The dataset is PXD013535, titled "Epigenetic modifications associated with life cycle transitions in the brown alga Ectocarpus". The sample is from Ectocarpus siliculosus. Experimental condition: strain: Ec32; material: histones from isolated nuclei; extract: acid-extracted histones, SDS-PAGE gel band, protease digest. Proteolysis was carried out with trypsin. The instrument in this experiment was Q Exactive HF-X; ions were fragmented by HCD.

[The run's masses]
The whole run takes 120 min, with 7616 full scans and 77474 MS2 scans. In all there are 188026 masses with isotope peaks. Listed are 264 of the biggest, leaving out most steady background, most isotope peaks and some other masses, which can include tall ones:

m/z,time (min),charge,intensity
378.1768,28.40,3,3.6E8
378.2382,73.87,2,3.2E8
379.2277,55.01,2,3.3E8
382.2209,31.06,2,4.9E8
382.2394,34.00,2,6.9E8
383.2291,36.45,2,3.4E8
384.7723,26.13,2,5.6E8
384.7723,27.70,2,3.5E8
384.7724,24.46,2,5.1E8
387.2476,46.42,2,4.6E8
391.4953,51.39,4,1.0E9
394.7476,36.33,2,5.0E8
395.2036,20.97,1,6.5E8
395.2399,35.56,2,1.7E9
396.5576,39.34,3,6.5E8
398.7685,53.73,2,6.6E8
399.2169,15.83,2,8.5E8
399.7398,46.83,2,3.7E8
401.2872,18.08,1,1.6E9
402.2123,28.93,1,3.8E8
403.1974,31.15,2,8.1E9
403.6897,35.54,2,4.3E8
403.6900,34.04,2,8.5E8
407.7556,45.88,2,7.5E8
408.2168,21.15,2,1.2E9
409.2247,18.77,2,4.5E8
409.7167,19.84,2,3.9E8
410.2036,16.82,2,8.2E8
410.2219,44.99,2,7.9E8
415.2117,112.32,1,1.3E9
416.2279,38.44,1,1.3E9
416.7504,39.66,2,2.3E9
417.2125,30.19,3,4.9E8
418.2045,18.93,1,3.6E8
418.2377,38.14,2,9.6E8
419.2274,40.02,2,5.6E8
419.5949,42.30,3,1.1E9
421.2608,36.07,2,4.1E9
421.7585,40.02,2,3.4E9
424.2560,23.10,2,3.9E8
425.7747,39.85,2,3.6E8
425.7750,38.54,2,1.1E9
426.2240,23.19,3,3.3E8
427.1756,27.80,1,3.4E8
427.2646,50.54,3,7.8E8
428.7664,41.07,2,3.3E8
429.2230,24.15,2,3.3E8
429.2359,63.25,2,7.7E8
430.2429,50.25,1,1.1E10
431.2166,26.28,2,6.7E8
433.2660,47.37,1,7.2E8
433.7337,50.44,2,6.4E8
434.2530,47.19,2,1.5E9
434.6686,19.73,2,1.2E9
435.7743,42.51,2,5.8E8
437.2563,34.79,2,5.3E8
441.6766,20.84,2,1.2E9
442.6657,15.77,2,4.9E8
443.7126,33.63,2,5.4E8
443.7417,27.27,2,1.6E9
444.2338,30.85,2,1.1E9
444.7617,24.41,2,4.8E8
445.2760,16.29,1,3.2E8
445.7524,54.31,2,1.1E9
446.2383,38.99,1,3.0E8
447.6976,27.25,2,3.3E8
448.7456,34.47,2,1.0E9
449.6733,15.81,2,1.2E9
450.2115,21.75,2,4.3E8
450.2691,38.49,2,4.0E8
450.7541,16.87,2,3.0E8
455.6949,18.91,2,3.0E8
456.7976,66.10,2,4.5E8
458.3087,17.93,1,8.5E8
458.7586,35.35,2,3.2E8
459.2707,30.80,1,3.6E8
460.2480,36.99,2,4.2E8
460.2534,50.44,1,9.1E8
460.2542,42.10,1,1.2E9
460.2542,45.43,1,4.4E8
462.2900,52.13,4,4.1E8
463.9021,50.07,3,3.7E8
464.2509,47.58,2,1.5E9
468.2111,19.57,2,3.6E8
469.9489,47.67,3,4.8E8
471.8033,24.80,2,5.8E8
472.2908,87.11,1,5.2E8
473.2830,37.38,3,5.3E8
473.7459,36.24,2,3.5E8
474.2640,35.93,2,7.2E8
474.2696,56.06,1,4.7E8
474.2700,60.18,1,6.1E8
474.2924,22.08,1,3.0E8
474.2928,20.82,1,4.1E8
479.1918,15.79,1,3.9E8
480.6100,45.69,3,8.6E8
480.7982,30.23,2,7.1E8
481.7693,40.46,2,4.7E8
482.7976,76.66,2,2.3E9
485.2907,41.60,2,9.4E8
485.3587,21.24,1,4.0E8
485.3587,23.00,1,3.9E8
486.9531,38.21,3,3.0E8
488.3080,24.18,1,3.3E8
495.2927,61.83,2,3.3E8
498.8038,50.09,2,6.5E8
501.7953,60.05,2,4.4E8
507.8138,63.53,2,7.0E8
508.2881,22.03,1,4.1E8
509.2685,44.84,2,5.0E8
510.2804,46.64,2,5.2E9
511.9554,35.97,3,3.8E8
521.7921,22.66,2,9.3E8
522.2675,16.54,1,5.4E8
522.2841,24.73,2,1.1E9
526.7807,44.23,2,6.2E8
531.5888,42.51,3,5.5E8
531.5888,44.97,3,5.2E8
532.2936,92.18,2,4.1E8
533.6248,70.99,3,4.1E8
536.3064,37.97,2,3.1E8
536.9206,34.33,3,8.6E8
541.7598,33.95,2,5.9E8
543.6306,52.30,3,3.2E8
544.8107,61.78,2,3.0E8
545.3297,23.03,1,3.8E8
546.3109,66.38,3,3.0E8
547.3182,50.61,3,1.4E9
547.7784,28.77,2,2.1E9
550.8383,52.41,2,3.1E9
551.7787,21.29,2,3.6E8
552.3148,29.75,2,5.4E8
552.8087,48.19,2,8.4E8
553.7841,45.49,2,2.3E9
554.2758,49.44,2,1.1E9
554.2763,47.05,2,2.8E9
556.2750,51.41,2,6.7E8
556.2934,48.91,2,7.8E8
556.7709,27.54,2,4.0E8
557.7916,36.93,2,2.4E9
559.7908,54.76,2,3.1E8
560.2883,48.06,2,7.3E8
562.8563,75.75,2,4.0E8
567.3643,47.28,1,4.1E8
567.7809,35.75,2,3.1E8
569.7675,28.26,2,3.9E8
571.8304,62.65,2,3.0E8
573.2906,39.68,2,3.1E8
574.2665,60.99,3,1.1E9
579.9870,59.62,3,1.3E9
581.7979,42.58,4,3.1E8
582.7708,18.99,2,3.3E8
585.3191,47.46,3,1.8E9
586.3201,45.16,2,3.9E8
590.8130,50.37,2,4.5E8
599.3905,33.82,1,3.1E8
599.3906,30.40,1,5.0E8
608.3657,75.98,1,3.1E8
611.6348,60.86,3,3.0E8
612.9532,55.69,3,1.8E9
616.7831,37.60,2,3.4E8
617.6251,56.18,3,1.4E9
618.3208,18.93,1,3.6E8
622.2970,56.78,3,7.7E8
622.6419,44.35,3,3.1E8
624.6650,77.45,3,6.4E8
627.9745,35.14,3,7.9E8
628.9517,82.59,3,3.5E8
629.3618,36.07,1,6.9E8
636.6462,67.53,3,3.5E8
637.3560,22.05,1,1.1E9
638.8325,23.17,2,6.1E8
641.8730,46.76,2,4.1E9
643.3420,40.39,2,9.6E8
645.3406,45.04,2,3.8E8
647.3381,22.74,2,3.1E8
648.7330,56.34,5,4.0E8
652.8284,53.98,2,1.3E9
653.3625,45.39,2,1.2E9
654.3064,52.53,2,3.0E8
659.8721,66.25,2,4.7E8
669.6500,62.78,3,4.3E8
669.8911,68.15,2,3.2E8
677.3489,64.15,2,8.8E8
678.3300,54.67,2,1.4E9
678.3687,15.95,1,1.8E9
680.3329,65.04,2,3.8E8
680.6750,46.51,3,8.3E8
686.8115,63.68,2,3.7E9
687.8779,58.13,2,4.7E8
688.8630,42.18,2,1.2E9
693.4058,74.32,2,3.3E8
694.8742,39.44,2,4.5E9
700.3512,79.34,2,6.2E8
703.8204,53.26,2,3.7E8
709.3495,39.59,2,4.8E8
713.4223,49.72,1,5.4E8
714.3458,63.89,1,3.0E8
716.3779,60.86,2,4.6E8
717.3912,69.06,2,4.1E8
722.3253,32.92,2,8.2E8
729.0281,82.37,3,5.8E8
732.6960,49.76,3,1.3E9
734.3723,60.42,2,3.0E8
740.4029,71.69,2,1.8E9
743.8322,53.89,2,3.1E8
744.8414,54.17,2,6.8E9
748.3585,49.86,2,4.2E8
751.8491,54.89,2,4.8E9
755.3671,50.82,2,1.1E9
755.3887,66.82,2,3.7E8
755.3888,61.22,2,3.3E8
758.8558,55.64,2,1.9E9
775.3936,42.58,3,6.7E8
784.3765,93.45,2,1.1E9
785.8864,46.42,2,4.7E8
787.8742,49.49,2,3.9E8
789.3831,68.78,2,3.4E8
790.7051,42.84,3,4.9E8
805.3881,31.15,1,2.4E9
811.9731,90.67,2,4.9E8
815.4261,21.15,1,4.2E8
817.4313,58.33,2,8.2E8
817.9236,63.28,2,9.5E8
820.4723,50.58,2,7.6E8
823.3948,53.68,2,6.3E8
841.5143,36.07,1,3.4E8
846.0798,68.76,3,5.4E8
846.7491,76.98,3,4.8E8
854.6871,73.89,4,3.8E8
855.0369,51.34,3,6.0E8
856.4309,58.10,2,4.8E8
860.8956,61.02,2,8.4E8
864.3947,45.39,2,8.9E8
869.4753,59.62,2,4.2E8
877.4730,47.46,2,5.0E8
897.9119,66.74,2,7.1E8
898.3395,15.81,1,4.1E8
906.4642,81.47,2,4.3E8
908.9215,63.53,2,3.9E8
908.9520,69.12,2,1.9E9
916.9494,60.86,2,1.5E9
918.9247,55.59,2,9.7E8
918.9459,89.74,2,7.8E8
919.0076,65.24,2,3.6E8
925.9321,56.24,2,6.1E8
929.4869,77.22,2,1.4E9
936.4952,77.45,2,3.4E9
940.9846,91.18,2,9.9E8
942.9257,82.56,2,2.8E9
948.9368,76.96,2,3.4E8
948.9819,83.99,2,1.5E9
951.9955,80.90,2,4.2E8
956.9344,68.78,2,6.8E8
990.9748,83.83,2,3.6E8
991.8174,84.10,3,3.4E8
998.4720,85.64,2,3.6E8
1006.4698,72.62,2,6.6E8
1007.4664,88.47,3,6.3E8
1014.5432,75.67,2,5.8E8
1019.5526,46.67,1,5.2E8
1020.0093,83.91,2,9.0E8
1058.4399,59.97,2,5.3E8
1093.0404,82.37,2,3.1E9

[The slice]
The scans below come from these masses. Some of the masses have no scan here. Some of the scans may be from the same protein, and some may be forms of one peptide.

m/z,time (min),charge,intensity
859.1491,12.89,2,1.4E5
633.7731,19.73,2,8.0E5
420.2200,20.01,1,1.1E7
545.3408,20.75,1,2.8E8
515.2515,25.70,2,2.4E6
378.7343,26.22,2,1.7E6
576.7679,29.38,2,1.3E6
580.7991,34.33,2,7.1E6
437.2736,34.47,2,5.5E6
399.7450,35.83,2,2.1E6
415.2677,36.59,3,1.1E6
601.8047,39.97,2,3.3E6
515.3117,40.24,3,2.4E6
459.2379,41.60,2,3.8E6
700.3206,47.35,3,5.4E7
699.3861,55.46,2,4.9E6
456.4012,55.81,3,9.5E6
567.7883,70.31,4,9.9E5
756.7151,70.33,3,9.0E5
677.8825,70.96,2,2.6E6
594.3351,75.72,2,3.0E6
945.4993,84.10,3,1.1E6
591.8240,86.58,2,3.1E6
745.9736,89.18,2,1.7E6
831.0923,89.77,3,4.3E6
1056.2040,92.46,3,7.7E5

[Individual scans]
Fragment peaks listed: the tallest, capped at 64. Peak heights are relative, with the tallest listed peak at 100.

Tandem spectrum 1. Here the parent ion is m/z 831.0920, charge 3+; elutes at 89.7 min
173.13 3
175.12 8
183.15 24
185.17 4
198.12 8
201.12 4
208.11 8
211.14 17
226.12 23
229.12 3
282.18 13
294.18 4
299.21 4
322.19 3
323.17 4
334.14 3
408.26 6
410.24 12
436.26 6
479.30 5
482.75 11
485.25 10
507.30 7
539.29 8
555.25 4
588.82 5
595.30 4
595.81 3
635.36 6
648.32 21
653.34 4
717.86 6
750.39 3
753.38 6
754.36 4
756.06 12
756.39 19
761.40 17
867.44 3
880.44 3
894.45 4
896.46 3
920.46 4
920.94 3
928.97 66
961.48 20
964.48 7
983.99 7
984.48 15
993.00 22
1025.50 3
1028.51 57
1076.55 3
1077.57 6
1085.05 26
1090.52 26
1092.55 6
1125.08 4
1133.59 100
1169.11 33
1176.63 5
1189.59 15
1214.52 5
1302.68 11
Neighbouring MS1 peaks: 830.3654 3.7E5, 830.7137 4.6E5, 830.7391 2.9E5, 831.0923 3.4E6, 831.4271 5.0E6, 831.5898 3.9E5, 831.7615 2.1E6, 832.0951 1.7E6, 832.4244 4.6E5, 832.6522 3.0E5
Labelled peaks: 175.12 is y1, 183.15 is PL-CO internal, 198.12 is a3, 201.12 is DI-CO internal, 208.11 is b3-H2O, 211.14 is PL internal, 226.12 is b3, 229.12 is DI internal, 282.18 is APL internal, 322.19 is y2, 323.17 is b4, 408.26 is a5, 410.24 is PLAQ internal, 436.26 is b5, 479.30 is a6, 485.25 is y3, 507.30 is b6, 555.25 is PGRED internal, 595.30 is b12^2, 635.36 is b7, 648.32 is y4, 756.06 is y19^3, 756.39 is y19^3+i, 761.40 is y5, 880.44 is y14^2, 920.46 is y15-NH3^2, 928.97 is y15^2, 961.48 is y7, 983.99 is y16-H2O^2, 984.48 is y16-NH3^2, 993.00 is y16^2, 1028.51 is y17^2, 1076.55 is b20-H2O^2, 1085.05 is y18^2, 1090.52 is y8, 1125.08 is y19-NH3^2, 1133.59 is y19^2, 1169.11 is y20^2, 1189.59 is b12, 1302.68 is b13
Suggested sequence: GPAPLAQPGREDIVEEALYYFR
Estimated confidence: 0.99
Protein: Actin-related protein 2/3 complex subunit 3 (Esi_0096_0013, D7G978)

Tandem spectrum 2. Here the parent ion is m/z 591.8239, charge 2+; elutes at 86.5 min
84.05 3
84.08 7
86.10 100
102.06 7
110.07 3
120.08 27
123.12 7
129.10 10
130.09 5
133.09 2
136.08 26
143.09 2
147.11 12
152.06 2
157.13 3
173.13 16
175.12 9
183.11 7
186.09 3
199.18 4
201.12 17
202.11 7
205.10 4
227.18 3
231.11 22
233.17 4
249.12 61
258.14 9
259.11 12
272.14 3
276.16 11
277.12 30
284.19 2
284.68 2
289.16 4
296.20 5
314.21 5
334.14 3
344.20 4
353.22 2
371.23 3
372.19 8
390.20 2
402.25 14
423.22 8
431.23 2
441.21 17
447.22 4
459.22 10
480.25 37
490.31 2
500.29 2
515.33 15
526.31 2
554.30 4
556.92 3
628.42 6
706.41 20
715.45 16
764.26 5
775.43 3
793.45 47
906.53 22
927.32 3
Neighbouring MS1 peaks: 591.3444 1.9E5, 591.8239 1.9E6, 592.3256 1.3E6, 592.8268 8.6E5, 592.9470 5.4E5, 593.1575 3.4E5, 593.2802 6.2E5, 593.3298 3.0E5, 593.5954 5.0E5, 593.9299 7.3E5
Labelled peaks: 84.05 is Imm-E-H2O, 84.08 is Imm-K-NH3, 86.10 is Imm-L/I, 102.06 is a1, 120.08 is Imm-F, 129.10 is y1-H2O, 130.09 is y1-NH3, 147.11 is y1, 173.13 is LS-CO internal, 183.11 is LS-H2O internal, 199.18 is LL-CO internal, 201.12 is LS internal, 205.10 is GF internal, 227.18 is LL internal, 249.12 is a2, 258.14 is y2-H2O, 259.11 is b2-H2O, 276.16 is y2, 277.12 is b2, 296.20 is LSL-H2O internal, 314.21 is LSL internal, 334.14 is GFE internal, 371.23 is SLLG internal, 372.19 is b3-H2O, 390.20 is b3, 423.22 is y3, 447.22 is LGFE internal, 459.22 is b4-H2O, 480.25 is y4, 706.41 is y6, 775.43 is y7-H2O, 793.45 is y7, 906.53 is y8
Suggested sequence: EFLSLLGFEK
Estimated confidence: 0.99
Protein: Similar to peptide-N(4)-(N-acetyl-beta-glucosaminyl)asparagine amidase (Esi_0151_0004, D8LFP8)

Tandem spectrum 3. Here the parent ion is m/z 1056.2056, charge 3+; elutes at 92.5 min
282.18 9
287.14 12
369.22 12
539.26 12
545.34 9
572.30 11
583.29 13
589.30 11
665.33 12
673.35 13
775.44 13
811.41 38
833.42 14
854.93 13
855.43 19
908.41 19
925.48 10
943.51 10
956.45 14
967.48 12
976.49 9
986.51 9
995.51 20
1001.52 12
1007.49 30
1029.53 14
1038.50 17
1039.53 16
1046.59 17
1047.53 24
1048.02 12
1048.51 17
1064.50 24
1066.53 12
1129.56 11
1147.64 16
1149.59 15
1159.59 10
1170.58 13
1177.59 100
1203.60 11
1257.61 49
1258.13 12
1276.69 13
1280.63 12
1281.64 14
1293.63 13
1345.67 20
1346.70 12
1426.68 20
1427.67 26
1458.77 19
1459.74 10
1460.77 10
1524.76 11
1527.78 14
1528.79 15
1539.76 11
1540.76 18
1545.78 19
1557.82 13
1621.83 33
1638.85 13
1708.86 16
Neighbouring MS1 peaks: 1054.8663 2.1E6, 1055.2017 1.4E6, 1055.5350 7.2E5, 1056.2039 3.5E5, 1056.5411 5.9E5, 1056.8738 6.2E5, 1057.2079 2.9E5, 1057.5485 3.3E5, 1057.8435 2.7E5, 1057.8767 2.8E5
Labelled peaks: 282.18 is LPA internal, 369.22 is PALS internal, 539.26 is b6-H2O, 545.34 is y4, 589.30 is b12^2, 673.35 is b14^2, 775.44 is y6, 811.41 is y14^2, 854.93 is y15^2, 908.41 is b9, 986.51 is y18-H2O^2, 995.51 is y18^2, 1007.49 is b10, 1046.59 is y9, 1064.50 is b11, 1147.64 is y10, 1149.59 is a12, 1159.59 is b12-H2O, 1177.59 is b12, 1276.69 is y11, 1345.67 is b14, 1458.77 is b15, 1459.74 is y27-NH3^2, 1460.77 is y13-CH4SO, 1524.76 is y13, 1527.78 is b16-H2O, 1528.79 is b16-H2O+i, 1545.78 is b16, 1557.82 is y14-CH4SO, 1621.83 is y14, 1708.86 is y15
Suggested sequence: SSGLPDHDVVGLPALSPTM[+15.9949]ETGTITEWLVK
Estimated confidence: 0.90
Protein: Dihydrolipoamide acetyltransferase (Partial) (Esi_0322_0031, D8LL61)

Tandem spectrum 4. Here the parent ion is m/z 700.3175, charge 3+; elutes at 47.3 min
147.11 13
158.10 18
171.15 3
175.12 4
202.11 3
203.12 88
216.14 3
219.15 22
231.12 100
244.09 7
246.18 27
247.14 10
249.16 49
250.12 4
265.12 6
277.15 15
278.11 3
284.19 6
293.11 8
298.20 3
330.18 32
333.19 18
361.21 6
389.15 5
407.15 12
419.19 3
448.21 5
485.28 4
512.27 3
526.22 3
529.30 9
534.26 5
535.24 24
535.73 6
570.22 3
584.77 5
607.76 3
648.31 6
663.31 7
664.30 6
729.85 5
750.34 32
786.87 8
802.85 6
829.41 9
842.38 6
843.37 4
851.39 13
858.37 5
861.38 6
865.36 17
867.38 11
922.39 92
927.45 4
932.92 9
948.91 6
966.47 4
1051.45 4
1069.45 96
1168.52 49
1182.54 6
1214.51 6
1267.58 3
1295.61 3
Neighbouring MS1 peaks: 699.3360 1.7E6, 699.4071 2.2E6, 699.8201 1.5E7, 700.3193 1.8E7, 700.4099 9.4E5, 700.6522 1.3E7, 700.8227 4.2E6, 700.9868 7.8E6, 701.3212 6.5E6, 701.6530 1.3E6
Labelled peaks: none
Suggested sequence: no reliable match
Seems to contain ions of: MVVFGDSQSDTGR (2+, m/z 699.82): 175.12 is y1, 231.12 is b2, 330.18 is b3, 333.19 is y3, 448.21 is y4, 663.31 is y6, 750.34 is y7, 865.36 is y8, 922.39 is y9, 1069.45 is y10, 1168.52 is y11

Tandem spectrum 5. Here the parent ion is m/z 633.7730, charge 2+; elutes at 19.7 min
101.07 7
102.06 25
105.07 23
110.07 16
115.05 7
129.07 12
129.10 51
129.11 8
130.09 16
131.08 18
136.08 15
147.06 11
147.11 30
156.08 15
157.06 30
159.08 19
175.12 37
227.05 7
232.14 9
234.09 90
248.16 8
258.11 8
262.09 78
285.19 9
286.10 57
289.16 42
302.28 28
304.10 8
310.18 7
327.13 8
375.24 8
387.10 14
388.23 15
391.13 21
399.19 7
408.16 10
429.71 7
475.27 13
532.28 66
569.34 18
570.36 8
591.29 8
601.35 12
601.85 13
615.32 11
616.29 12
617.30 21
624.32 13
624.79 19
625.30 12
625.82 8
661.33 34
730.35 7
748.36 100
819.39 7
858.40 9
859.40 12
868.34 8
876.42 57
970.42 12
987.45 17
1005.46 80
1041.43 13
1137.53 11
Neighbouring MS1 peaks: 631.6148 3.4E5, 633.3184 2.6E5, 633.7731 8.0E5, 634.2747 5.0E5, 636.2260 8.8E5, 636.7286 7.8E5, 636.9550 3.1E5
Labelled peaks: 101.07 is Imm-Q, 102.06 is Imm-E, 115.05 is GG internal, 129.11 is Imm-R, 175.12 is y1, 232.14 is y2, 234.09 is a2, 258.11 is EQ internal, 262.09 is b2, 289.16 is y3, 304.10 is C[+71.0371]E internal, 388.23 is y4, 391.13 is b3, 429.71 is y9-H2O^2, 475.27 is y5, 532.28 is y6, 661.33 is y7, 730.35 is y8-H2O, 748.36 is y8, 858.40 is y9-H2O, 859.40 is y9-NH3, 876.42 is y9, 987.45 is y10-H2O, 1005.46 is y10
Suggested sequence: SC[+71.0371]EQSEGSVGGR
Estimated confidence: 0.70
Protein: Similar to peptide-N(4)-(N-acetyl-beta-glucosaminyl)asparagine amidase (Esi_0151_0004, D8LFP8), if the peptide is right

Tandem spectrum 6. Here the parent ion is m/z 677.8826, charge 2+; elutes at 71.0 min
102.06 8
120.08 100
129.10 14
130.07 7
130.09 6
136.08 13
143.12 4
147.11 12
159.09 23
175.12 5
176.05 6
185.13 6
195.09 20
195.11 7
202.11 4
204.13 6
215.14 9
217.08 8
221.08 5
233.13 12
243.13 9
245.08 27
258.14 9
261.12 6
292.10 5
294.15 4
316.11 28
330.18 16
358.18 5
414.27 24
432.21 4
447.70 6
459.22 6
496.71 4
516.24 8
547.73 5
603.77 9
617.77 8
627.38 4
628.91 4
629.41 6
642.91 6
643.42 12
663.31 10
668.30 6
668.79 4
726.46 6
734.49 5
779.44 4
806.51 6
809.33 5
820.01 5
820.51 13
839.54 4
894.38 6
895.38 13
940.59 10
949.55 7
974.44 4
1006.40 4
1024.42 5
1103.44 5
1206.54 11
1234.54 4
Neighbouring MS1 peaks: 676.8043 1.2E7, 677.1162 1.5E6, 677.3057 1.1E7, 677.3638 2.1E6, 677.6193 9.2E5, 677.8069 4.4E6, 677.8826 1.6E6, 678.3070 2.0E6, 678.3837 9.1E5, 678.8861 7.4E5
Labelled peaks: 102.06 is Imm-E, 129.10 is y1-H2O, 130.09 is y1-NH3, 147.11 is y1, 204.13 is y2, 217.08 is a2, 245.08 is b2, 316.11 is b3, 414.27 is y4, 627.38 is y6, 726.46 is y7, 839.54 is y8, 940.59 is y9
Suggested sequence: DEAVTLVNVPIGK
Estimated confidence: 0.99
Protein: PUM-HD domain-containing protein (Esi_0165_0044, D8LGB6)

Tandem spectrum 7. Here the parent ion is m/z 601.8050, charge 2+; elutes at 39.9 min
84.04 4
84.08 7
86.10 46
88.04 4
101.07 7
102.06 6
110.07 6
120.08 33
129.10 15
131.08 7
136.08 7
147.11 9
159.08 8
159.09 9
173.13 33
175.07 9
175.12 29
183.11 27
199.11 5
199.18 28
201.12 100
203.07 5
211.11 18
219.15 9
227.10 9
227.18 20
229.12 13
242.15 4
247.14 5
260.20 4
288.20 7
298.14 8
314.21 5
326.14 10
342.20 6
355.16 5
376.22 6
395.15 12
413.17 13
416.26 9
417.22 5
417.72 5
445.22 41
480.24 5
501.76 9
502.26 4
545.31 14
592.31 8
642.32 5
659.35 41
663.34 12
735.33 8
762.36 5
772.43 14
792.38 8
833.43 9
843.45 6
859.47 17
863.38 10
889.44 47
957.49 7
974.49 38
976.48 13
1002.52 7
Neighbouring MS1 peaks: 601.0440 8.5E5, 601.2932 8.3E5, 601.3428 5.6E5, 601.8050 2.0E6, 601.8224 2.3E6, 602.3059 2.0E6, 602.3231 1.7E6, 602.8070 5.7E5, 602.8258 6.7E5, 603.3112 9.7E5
Labelled peaks: 84.04 is Imm-E-H2O, 86.10 is Imm-L/I, 88.04 is Imm-D, 101.07 is Imm-Q, 102.06 is a1, 175.07 is DS-CO internal, 175.12 is y1, 201.12 is a2, 203.07 is DS internal, 211.11 is b2-H2O, 229.12 is b2, 242.15 is QI internal, 288.20 is y2, 326.14 is b3-H2O, 413.17 is b4-H2O, 416.26 is y3, 545.31 is y4, 642.32 is y5-NH3, 659.35 is y5, 772.43 is y6, 859.47 is y7, 974.49 is y8
Suggested sequence: EVDSLNEQIR
Estimated confidence: 0.99
Protein: BAP29/BAP31 transmembrane domain-containing protein (Esi_0103_0005, D8LCD9)

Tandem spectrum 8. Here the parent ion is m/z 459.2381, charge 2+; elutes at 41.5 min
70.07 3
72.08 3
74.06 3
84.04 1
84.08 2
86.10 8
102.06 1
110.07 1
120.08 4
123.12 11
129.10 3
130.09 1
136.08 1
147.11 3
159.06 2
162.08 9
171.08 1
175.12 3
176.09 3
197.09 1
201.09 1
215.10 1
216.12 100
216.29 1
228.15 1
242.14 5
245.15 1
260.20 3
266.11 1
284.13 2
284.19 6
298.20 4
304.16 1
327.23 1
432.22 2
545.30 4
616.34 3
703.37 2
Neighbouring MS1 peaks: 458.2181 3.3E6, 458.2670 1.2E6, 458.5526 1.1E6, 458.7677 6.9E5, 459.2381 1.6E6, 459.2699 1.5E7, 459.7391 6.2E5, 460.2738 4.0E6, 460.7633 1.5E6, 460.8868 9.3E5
Labelled peaks: 74.06 is Imm-T, 84.04 is Imm-E-H2O, 86.10 is Imm-L/I, 102.06 is Imm-E, 175.12 is y1, 197.09 is b2-H2O, 215.10 is b2, 284.13 is b3-H2O, 304.16 is y2, 432.22 is y3, 545.30 is y4, 616.34 is y5, 703.37 is y6
Suggested sequence: [+42.0106]-ATSALQER
Estimated confidence: 0.90
Protein: Similar to peptide-N(4)-(N-acetyl-beta-glucosaminyl)asparagine amidase (Esi_0151_0004, D8LFP8)

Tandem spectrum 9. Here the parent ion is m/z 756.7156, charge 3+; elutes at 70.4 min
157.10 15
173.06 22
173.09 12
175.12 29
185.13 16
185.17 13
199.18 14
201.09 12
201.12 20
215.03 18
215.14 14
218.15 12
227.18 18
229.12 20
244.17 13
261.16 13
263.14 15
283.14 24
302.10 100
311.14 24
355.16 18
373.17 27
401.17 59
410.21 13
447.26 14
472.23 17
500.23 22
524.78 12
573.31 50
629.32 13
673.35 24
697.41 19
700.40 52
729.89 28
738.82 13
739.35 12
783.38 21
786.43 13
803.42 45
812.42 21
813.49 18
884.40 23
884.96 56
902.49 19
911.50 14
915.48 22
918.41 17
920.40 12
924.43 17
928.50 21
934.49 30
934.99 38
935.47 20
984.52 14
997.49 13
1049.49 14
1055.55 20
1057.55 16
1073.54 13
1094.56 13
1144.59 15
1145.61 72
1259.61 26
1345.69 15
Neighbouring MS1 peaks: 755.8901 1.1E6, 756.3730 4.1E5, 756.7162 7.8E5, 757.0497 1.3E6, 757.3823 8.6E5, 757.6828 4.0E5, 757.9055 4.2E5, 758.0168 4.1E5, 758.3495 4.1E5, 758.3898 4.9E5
Labelled peaks: 173.06 is b2, 173.09 is AE-CO internal, 185.13 is LA internal, 201.09 is AE internal, 201.12 is y2-NH3, 215.14 is LT internal, 218.15 is y2, 229.12 is EV internal, 261.16 is FL internal, 263.14 is VY internal, 283.14 is YF-CO internal, 302.10 is b3, 311.14 is YF internal, 373.17 is a4, 401.17 is b4, 410.21 is VYF internal, 447.26 is y4, 500.23 is b5, 524.78 is y9^2, 573.31 is y10^2, 673.35 is y12^2, 729.89 is y13^2, 803.42 is y14^2, 812.42 is y7, 884.96 is y15^2, 911.50 is y8, 934.49 is y16^2, 934.99 is y16^2+i, 1145.61 is y10, 1345.69 is y12
Suggested sequence: N[+0.9840]GEVVYFLAEPHVDHLTQAK
Estimated confidence: 0.98
Protein: Similar to peptide-N(4)-(N-acetyl-beta-glucosaminyl)asparagine amidase (Esi_0151_0004, D8LFP8)

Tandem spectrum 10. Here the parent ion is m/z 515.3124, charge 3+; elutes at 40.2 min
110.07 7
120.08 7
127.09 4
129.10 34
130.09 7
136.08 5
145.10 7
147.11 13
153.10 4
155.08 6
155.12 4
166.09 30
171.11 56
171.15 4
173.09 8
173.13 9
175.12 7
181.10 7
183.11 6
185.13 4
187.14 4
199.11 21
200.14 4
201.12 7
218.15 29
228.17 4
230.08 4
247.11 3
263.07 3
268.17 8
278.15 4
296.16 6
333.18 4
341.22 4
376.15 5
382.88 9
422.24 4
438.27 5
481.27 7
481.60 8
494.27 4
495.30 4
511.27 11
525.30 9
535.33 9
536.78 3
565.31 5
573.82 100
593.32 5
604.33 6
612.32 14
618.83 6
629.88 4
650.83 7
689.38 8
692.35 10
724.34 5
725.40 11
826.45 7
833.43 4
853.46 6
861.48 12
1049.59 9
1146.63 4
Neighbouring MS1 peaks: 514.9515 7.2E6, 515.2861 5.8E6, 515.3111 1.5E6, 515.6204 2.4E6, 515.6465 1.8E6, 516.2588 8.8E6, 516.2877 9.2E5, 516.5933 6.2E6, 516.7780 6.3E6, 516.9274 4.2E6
Labelled peaks: 129.10 is y1-H2O, 130.09 is y1-NH3, 145.10 is a2, 147.11 is y1, 155.08 is b2-H2O, 171.11 is y3^2, 173.09 is b2, 268.17 is y5^2, 341.22 is y3, 422.24 is y9-H2O^2, 438.27 is y4, 495.30 is y10^2, 535.33 is y5, 629.88 is y13^2, 861.48 is y9
Suggested sequence: ATLAVVKPSAAPPPPK
Estimated confidence: 0.99
Protein: Similar to peptide-N(4)-(N-acetyl-beta-glucosaminyl)asparagine amidase (Esi_0151_0004, D8LFP8)
Probably co-isolated: TPPTPPVQLTGHAAR (3+, m/z 514.95): 175.12 is y1, 199.11 is b2, 296.16 is b3, 494.27 is b5, 511.27 is y5, 612.32 is y6, 725.40 is y7, 853.46 is y8, 1049.59 is y10

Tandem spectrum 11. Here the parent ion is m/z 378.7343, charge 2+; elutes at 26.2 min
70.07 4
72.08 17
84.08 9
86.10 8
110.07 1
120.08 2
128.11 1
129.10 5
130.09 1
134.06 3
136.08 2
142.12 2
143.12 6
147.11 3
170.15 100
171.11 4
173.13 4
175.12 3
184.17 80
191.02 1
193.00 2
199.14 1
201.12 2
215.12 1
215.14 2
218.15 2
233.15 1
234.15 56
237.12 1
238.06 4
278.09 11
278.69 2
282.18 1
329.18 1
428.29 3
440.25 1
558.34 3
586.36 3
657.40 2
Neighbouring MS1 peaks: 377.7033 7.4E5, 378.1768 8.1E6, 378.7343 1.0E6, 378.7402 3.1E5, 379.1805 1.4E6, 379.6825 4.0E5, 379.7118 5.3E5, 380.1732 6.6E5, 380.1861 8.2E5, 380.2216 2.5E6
Labelled peaks: 70.07 is Imm-P, 72.08 is Imm-V, 84.08 is Imm-K-NH3, 86.10 is Imm-L/I, 129.10 is y1-H2O, 130.09 is y1-NH3, 143.12 is a2, 147.11 is y1, 171.11 is b2, 201.12 is y2-NH3, 218.15 is y2, 329.18 is b4, 428.29 is y4, 586.36 is y6, 657.40 is y7
Suggested sequence: VAASPLAK
Estimated confidence: 0.75
Protein: Dihydrolipoamide acetyltransferase (Partial) (Esi_0322_0031, D8LL61), if the peptide is right

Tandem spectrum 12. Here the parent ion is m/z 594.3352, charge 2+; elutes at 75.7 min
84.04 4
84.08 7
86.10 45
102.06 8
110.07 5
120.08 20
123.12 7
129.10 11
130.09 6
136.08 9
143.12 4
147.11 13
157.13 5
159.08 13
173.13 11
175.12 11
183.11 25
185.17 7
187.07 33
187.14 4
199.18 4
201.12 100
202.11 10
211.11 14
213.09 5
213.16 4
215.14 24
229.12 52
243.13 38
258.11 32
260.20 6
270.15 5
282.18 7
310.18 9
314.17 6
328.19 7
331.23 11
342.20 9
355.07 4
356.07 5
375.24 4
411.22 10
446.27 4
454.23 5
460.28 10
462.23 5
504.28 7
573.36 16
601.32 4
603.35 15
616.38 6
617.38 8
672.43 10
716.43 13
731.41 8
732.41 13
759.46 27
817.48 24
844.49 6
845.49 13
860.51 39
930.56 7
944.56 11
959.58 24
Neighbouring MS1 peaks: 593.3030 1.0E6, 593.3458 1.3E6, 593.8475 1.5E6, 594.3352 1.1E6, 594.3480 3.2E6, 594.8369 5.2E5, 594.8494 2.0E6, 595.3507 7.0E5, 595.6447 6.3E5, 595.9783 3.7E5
Labelled peaks: 84.04 is Imm-E-H2O, 86.10 is Imm-L/I, 102.06 is Imm-E, 159.08 is a2, 175.12 is y1, 187.07 is b2, 258.11 is b3, 342.20 is LVE internal, 375.24 is y3, 454.23 is b5-H2O, 504.28 is y4, 603.35 is y5, 716.43 is y6, 817.48 is y7, 930.56 is y8
Suggested sequence: DAALTLVESIR
Estimated confidence: 0.99
Protein: PUM-HD domain-containing protein (Esi_0165_0044, D8LGB6)
Probably co-isolated: EVVTSVLEALK (2+, m/z 594.35): 147.11 is y1, 229.12 is b2, 260.20 is y2, 328.19 is b3, 331.23 is y3, 460.28 is y4, 573.36 is y5, 672.43 is y6, 759.46 is y7, 860.51 is y8, 959.58 is y9

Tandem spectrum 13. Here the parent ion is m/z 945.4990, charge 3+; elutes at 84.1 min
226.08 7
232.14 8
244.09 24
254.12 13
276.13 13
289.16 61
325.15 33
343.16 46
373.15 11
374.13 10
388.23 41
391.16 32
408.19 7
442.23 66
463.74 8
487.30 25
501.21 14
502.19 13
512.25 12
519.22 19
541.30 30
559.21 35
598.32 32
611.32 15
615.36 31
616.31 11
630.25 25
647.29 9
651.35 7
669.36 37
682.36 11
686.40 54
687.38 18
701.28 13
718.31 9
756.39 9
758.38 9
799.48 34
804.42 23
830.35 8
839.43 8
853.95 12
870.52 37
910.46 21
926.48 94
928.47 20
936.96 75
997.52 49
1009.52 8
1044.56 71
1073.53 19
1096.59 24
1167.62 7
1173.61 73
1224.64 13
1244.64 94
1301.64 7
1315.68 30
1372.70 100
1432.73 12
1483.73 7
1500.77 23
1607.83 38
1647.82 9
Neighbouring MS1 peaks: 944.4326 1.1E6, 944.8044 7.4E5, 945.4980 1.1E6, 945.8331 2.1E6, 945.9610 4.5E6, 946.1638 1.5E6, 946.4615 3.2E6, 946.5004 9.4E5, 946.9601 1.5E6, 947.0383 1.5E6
Labelled peaks: 254.12 is b3-H2O, 325.15 is b4-H2O, 343.16 is b4, 442.23 is b5, 463.74 is y12^2, 541.30 is b6, 598.32 is b7, 616.31 is y8, 651.35 is b8-H2O, 669.36 is b8, 756.39 is b9, 758.38 is y10, 804.42 is y21^2, 839.43 is b10-H2O, 853.95 is y22^2, 910.46 is b11-H2O, 926.48 is y12, 928.47 is b11, 997.52 is y13, 1096.59 is y14, 1167.62 is y15, 1224.64 is y16, 1607.83 is y21
Suggested sequence: [+42.0106]-AASAVVGASTASIVPTGGAGAVAPAAAGAGAGGAR
Estimated confidence: 0.90
Protein: Uncharacterized protein (Esi_0355_0007, D7FZ47)

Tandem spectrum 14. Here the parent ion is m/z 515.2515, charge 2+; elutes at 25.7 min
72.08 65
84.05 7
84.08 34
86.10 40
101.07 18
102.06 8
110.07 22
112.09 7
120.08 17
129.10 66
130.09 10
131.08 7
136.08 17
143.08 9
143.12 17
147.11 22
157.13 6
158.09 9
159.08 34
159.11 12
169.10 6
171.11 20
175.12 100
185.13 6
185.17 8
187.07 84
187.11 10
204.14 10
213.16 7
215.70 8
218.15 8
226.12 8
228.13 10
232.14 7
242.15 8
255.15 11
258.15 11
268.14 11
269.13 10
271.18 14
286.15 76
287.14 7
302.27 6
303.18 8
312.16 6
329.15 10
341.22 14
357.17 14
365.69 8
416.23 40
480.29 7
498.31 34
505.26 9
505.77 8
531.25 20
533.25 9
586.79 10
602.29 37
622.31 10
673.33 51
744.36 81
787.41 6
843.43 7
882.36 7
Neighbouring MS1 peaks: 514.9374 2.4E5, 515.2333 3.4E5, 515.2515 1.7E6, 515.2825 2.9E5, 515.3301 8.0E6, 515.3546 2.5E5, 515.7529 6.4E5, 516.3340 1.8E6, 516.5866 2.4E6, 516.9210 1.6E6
Labelled peaks: 72.08 is Imm-V, 112.09 is Imm-R-NH3, 143.08 is AA internal, 143.12 is AV-CO internal, 158.09 is y1-NH3, 159.08 is a2, 171.11 is AV internal, 175.12 is y1, 187.07 is b2, 242.15 is AVA internal, 255.15 is y2-NH3, 258.15 is a3, 329.15 is AAAD internal, 357.17 is b4, 416.23 is y4, 531.25 is y5, 602.29 is y6, 673.33 is y7, 744.36 is y8, 843.43 is y9
Suggested sequence: DAVAAADGSPR
Estimated confidence: 0.99
Protein: Uncharacterized protein (Esi_0355_0007, D7FZ47)

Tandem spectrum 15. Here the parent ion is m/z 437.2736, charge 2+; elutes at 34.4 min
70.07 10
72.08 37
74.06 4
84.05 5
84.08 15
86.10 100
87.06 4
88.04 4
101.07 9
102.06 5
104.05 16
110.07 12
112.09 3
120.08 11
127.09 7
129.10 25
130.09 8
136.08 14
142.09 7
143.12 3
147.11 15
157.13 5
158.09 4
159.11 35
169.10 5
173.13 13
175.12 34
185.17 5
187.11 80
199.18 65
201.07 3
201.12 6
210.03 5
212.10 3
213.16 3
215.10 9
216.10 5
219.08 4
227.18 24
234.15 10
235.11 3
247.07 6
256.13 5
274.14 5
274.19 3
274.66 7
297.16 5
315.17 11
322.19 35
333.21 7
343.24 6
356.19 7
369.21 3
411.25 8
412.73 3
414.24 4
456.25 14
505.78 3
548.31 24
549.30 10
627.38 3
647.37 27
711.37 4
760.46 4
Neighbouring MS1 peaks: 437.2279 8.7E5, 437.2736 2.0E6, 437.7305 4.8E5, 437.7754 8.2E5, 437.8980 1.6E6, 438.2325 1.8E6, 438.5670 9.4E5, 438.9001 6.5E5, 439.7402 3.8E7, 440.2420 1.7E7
Labelled peaks: 72.08 is Imm-V, 84.05 is Imm-Q-NH3, 84.08 is Imm-K-NH3, 86.10 is Imm-L/I, 101.07 is Imm-Q, 129.10 is y1-H2O, 130.09 is y1-NH3, 147.11 is y1, 199.18 is a2, 227.18 is b2, 234.15 is y2, 274.66 is y5^2, 297.16 is VSQ-H2O internal, 315.17 is VSQ internal, 333.21 is y3, 414.24 is VSQV internal, 548.31 is y5, 647.37 is y6, 760.46 is y7
Suggested sequence: LLVSQVSK
Estimated confidence: 0.99
Protein: PUM-HD domain-containing protein (Esi_0165_0044, D8LGB6)

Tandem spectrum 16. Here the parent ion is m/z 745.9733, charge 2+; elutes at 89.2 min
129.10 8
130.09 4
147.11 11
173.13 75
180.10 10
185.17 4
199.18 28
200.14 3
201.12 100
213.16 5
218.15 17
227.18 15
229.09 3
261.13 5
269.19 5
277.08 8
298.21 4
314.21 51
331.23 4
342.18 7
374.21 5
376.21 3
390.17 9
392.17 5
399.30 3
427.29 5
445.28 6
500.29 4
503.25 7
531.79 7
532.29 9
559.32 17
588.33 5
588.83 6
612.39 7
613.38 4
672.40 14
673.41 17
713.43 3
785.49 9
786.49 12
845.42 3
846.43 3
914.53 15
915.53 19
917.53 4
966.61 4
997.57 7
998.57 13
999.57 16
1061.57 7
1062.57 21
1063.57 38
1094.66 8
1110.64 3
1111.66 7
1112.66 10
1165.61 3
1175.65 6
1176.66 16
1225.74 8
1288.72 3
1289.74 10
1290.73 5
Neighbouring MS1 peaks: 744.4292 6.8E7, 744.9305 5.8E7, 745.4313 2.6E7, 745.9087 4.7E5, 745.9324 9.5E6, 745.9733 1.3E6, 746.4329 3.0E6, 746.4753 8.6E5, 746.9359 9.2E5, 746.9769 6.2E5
Labelled peaks: 199.18 is a2, 227.18 is b2, 298.21 is b3, 612.39 is y6, 966.61 is y10, 1094.66 is y12
Suggested sequence: LLAVGAGALLPGGLLR
Estimated confidence: 0.40
Protein: Uncharacterized protein (Esi_0052_0013, D8LP08), if the peptide is right
Probably co-isolated: TVLIM[+15.9949]ELINNIAK (2+, m/z 744.43): 147.11 is y1, 201.12 is b2, 218.15 is y2, 314.21 is b3, 331.23 is y3, 427.29 is b4, 445.28 is y4, 559.32 is y5, 672.40 is y6, 785.49 is y7, 914.53 is y8

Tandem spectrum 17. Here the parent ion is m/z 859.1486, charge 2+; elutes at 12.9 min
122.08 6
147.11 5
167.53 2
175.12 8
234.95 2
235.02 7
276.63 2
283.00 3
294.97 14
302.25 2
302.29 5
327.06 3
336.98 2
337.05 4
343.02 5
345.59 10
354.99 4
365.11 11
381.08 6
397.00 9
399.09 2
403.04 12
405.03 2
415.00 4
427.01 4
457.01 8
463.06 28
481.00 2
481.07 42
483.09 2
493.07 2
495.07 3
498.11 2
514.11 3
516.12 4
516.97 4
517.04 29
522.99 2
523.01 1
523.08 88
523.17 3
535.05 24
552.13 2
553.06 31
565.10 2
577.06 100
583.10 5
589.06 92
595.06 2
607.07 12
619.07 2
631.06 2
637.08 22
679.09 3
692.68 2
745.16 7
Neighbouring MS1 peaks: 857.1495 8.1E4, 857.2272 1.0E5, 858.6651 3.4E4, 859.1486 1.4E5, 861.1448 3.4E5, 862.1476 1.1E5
Labelled peaks: none
Suggested sequence: no reliable match

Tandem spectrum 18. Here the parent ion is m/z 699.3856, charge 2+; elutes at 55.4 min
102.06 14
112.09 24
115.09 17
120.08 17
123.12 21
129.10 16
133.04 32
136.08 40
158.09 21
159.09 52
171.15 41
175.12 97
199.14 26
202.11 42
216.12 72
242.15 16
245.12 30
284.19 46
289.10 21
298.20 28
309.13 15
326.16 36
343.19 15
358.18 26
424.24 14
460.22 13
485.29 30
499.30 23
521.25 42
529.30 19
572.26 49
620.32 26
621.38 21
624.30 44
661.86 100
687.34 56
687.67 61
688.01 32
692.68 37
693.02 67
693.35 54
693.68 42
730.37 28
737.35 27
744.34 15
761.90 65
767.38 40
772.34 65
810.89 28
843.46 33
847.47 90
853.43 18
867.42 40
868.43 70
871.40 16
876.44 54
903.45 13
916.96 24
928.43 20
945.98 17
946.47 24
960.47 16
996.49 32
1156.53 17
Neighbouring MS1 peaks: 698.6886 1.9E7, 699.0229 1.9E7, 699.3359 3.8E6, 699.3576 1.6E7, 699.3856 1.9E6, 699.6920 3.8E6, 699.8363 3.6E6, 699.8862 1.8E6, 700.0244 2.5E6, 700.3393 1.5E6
Labelled peaks: 102.06 is Imm-E, 129.10 is y1-H2O, 171.15 is a2, 199.14 is b2, 343.19 is y3-H2O, 529.30 is y5, 730.37 is y7, 843.46 is y8
Suggested sequence: VVENILSNPADVK
Estimated confidence: 0.90
Protein: Similar to peptide-N(4)-(N-acetyl-beta-glucosaminyl)asparagine amidase (Esi_0151_0004, D8LFP8)
Probably co-isolated: WRNDAEVGYRPEFLVSR (3+, m/z 698.69): 175.12 is y1, 572.26 is b4, 772.34 is b6, 847.47 is y7, 871.40 is b7, 928.43 is b8

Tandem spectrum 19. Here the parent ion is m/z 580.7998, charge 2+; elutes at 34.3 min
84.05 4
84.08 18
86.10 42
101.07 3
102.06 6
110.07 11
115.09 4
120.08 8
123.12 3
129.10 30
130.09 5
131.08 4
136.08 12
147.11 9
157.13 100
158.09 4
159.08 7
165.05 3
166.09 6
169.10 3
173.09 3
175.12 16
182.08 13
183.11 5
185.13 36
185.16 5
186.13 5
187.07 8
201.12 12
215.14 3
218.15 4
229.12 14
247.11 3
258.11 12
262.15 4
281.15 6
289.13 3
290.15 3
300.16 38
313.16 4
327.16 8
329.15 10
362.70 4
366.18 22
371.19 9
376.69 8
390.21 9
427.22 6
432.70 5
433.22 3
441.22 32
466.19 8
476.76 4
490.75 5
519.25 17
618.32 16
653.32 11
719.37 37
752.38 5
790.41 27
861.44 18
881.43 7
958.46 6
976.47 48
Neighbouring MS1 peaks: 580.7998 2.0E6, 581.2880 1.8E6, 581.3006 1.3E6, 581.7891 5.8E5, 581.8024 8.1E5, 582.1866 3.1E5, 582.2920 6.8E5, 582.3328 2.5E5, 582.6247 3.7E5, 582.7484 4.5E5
Labelled peaks: 84.05 is Imm-E-H2O, 86.10 is Imm-L/I, 101.07 is Imm-Q, 102.06 is Imm-E, 157.13 is a2, 158.09 is y1-NH3, 159.08 is DA-CO internal, 173.09 is AT internal, 175.12 is y1, 183.11 is TV-H2O internal, 185.13 is b2, 187.07 is DA internal, 201.12 is TV internal, 229.12 is ID internal, 258.11 is EQ internal, 262.15 is y2, 300.16 is b3, 371.19 is b4, 390.21 is y3, 519.25 is y4, 618.32 is y5, 719.37 is y6, 790.41 is y7, 861.44 is y8, 881.43 is b9-H2O, 958.46 is y9-H2O, 976.47 is y9
Suggested sequence: AIDAATVEQSR
Estimated confidence: 0.99
Protein: PUM-HD domain-containing protein (Esi_0165_0044, D8LGB6)

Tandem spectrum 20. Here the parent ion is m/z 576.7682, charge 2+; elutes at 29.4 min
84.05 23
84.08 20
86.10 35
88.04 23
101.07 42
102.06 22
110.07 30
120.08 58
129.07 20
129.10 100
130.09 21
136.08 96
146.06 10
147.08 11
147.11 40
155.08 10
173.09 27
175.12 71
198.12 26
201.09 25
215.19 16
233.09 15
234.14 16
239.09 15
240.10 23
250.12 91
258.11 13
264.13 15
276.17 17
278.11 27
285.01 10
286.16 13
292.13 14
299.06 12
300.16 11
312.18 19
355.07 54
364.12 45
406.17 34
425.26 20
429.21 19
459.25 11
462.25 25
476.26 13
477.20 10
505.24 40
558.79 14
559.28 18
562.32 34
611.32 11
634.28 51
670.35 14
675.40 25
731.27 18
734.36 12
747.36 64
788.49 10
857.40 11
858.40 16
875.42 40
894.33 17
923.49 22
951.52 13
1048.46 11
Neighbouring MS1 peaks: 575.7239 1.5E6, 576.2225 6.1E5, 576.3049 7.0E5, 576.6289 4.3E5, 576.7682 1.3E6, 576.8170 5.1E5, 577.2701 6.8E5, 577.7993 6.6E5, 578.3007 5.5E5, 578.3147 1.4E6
Labelled peaks: 84.05 is Imm-E-H2O, 86.10 is Imm-L/I, 88.04 is Imm-D, 101.07 is Imm-Q, 102.06 is Imm-E, 136.08 is Imm-Y, 175.12 is y1, 250.12 is a2, 278.11 is b2, 300.16 is IEG internal, 406.17 is b3, 429.21 is y8-H2O^2, 505.24 is y5, 634.28 is y6, 747.36 is y7, 858.40 is y8-NH3, 875.42 is y8
Suggested sequence: NYQIEGSADR
Estimated confidence: 0.99
Protein: Actin-related protein 2/3 complex subunit 3 (Esi_0096_0013, D7G978)

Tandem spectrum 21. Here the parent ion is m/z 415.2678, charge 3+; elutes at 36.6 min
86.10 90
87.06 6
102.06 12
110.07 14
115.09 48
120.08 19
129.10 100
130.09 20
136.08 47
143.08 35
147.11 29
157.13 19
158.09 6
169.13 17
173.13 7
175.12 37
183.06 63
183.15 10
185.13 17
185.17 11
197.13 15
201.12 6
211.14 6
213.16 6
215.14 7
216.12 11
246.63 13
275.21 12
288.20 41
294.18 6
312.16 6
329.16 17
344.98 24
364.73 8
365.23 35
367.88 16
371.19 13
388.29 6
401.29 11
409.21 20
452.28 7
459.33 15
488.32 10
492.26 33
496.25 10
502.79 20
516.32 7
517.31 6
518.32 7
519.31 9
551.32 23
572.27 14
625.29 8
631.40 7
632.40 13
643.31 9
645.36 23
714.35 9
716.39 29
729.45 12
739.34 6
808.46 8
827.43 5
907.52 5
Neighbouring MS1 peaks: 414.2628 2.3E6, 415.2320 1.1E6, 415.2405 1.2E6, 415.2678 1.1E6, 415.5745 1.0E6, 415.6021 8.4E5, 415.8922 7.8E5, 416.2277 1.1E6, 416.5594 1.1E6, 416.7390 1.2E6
Labelled peaks: 86.10 is Imm-L/I, 136.08 is Imm-Y, 158.09 is y1-NH3, 175.12 is y1, 246.63 is y4^2, 452.28 is y8^2, 492.26 is y4
Suggested sequence: KLVLGLKPGYR
Estimated confidence: 0.90
Protein: Uncharacterized protein (Esi_0220_0034, D8LIN5)

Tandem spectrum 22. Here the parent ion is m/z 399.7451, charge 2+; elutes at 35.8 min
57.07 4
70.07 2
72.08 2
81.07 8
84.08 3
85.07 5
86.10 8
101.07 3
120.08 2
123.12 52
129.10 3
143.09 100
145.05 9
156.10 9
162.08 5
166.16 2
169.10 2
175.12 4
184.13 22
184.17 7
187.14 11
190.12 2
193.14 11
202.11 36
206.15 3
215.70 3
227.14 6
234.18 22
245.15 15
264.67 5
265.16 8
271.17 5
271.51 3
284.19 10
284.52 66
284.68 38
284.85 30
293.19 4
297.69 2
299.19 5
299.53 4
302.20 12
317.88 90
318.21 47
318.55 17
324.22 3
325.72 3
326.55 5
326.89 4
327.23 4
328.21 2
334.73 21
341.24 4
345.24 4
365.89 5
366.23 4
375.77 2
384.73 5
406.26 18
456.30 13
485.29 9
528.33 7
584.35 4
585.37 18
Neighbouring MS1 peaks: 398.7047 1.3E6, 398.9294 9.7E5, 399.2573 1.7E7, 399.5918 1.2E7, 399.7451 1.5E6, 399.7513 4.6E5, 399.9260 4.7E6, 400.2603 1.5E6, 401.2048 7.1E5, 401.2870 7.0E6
Labelled peaks: 70.07 is Imm-P, 86.10 is Imm-L/I, 101.07 is Imm-Q, 175.12 is y1, 187.14 is a2, 456.30 is y4, 584.35 is y5
Suggested sequence: TLQLAPR
Estimated confidence: 0.90
Protein: PUM-HD domain-containing protein (Esi_0165_0044, D8LGB6)

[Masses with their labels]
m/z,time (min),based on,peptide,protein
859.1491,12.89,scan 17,unassigned,-
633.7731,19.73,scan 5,SC[+71.0371]EQSEGSVGGR (uncertain),"Similar to peptide-N(4)-(N-acetyl-beta-glucosaminyl)asparagine amidase (D8LFP8), if the peptide is right"
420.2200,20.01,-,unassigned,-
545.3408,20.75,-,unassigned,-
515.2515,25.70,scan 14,DAVAAADGSPR,Uncharacterized protein (D7FZ47)
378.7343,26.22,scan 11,VAASPLAK (uncertain),"Dihydrolipoamide acetyltransferase (Partial) (D8LL61), if the peptide is right"
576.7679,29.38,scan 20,NYQIEGSADR,Actin-related protein 2/3 complex subunit 3 (D7G978)
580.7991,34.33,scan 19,AIDAATVEQSR,PUM-HD domain-containing protein (D8LGB6)
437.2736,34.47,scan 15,LLVSQVSK,PUM-HD domain-containing protein (D8LGB6)
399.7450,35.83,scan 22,TLQLAPR,PUM-HD domain-containing protein (D8LGB6)
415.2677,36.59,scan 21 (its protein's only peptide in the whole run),KLVLGLKPGYR,Uncharacterized protein (D8LIN5) (rests on one peptide)
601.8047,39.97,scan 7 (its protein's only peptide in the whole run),EVDSLNEQIR,BAP29/BAP31 transmembrane domain-containing protein (D8LCD9) (rests on one peptide)
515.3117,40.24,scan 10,ATLAVVKPSAAPPPPK,Similar to peptide-N(4)-(N-acetyl-beta-glucosaminyl)asparagine amidase (D8LFP8)
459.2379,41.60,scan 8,[+42.0106]-ATSALQER,Similar to peptide-N(4)-(N-acetyl-beta-glucosaminyl)asparagine amidase (D8LFP8)
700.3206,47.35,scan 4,unassigned,-
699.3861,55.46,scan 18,VVENILSNPADVK,Similar to peptide-N(4)-(N-acetyl-beta-glucosaminyl)asparagine amidase (D8LFP8)
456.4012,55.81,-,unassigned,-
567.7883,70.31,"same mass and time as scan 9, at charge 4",N[+0.9840]GEVVYFLAEPHVDHLTQAK,Similar to peptide-N(4)-(N-acetyl-beta-glucosaminyl)asparagine amidase (D8LFP8)
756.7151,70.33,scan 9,N[+0.9840]GEVVYFLAEPHVDHLTQAK,Similar to peptide-N(4)-(N-acetyl-beta-glucosaminyl)asparagine amidase (D8LFP8)
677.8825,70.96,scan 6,DEAVTLVNVPIGK,PUM-HD domain-containing protein (D8LGB6)
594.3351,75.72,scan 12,DAALTLVESIR,PUM-HD domain-containing protein (D8LGB6)
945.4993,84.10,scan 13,[+42.0106]-AASAVVGASTASIVPTGGAGAVAPAAAGAGAGGAR,Uncharacterized protein (D7FZ47)
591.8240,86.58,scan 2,EFLSLLGFEK,Similar to peptide-N(4)-(N-acetyl-beta-glucosaminyl)asparagine amidase (D8LFP8)
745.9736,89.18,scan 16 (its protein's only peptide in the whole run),LLAVGAGALLPGGLLR (only a guess),"Uncharacterized protein (D8LP08), if the peptide is right (rests on one peptide)"
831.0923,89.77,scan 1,GPAPLAQPGREDIVEEALYYFR,Actin-related protein 2/3 complex subunit 3 (D7G978)
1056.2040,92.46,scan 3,SSGLPDHDVVGLPALSPTM[+15.9949]ETGTITEWLVK,Dihydrolipoamide acetyltransferase (Partial) (D8LL61)

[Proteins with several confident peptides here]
- Scans 1 and 20: 2 peptides of Actin-related protein 2/3 complex subunit 3 (Esi_0096_0013, D7G978). These scans cover residues 35-56 and 63-72 of its 144 residues.
- Scans 2, 8, 9, 10 and 18: 5 peptides of Similar to peptide-N(4)-(N-acetyl-beta-glucosaminyl)asparagine amidase (Esi_0151_0004, D8LFP8). These scans cover residues 2-9, 39-51, 74-83, 87-106 and 201-216 of its 236 residues. Scan 5 may belong here too.
- Scans 6, 12, 15, 19 and 22: 5 peptides of PUM-HD domain-containing protein (Esi_0165_0044, D8LGB6). These scans cover residues 22-40, 65-77 and 132-149 of its 183 residues.
- Scans 13 and 14: 2 peptides of Uncharacterized protein (Esi_0355_0007, D7FZ47). These scans cover residues 2-36 and 85-95 of its 162 residues.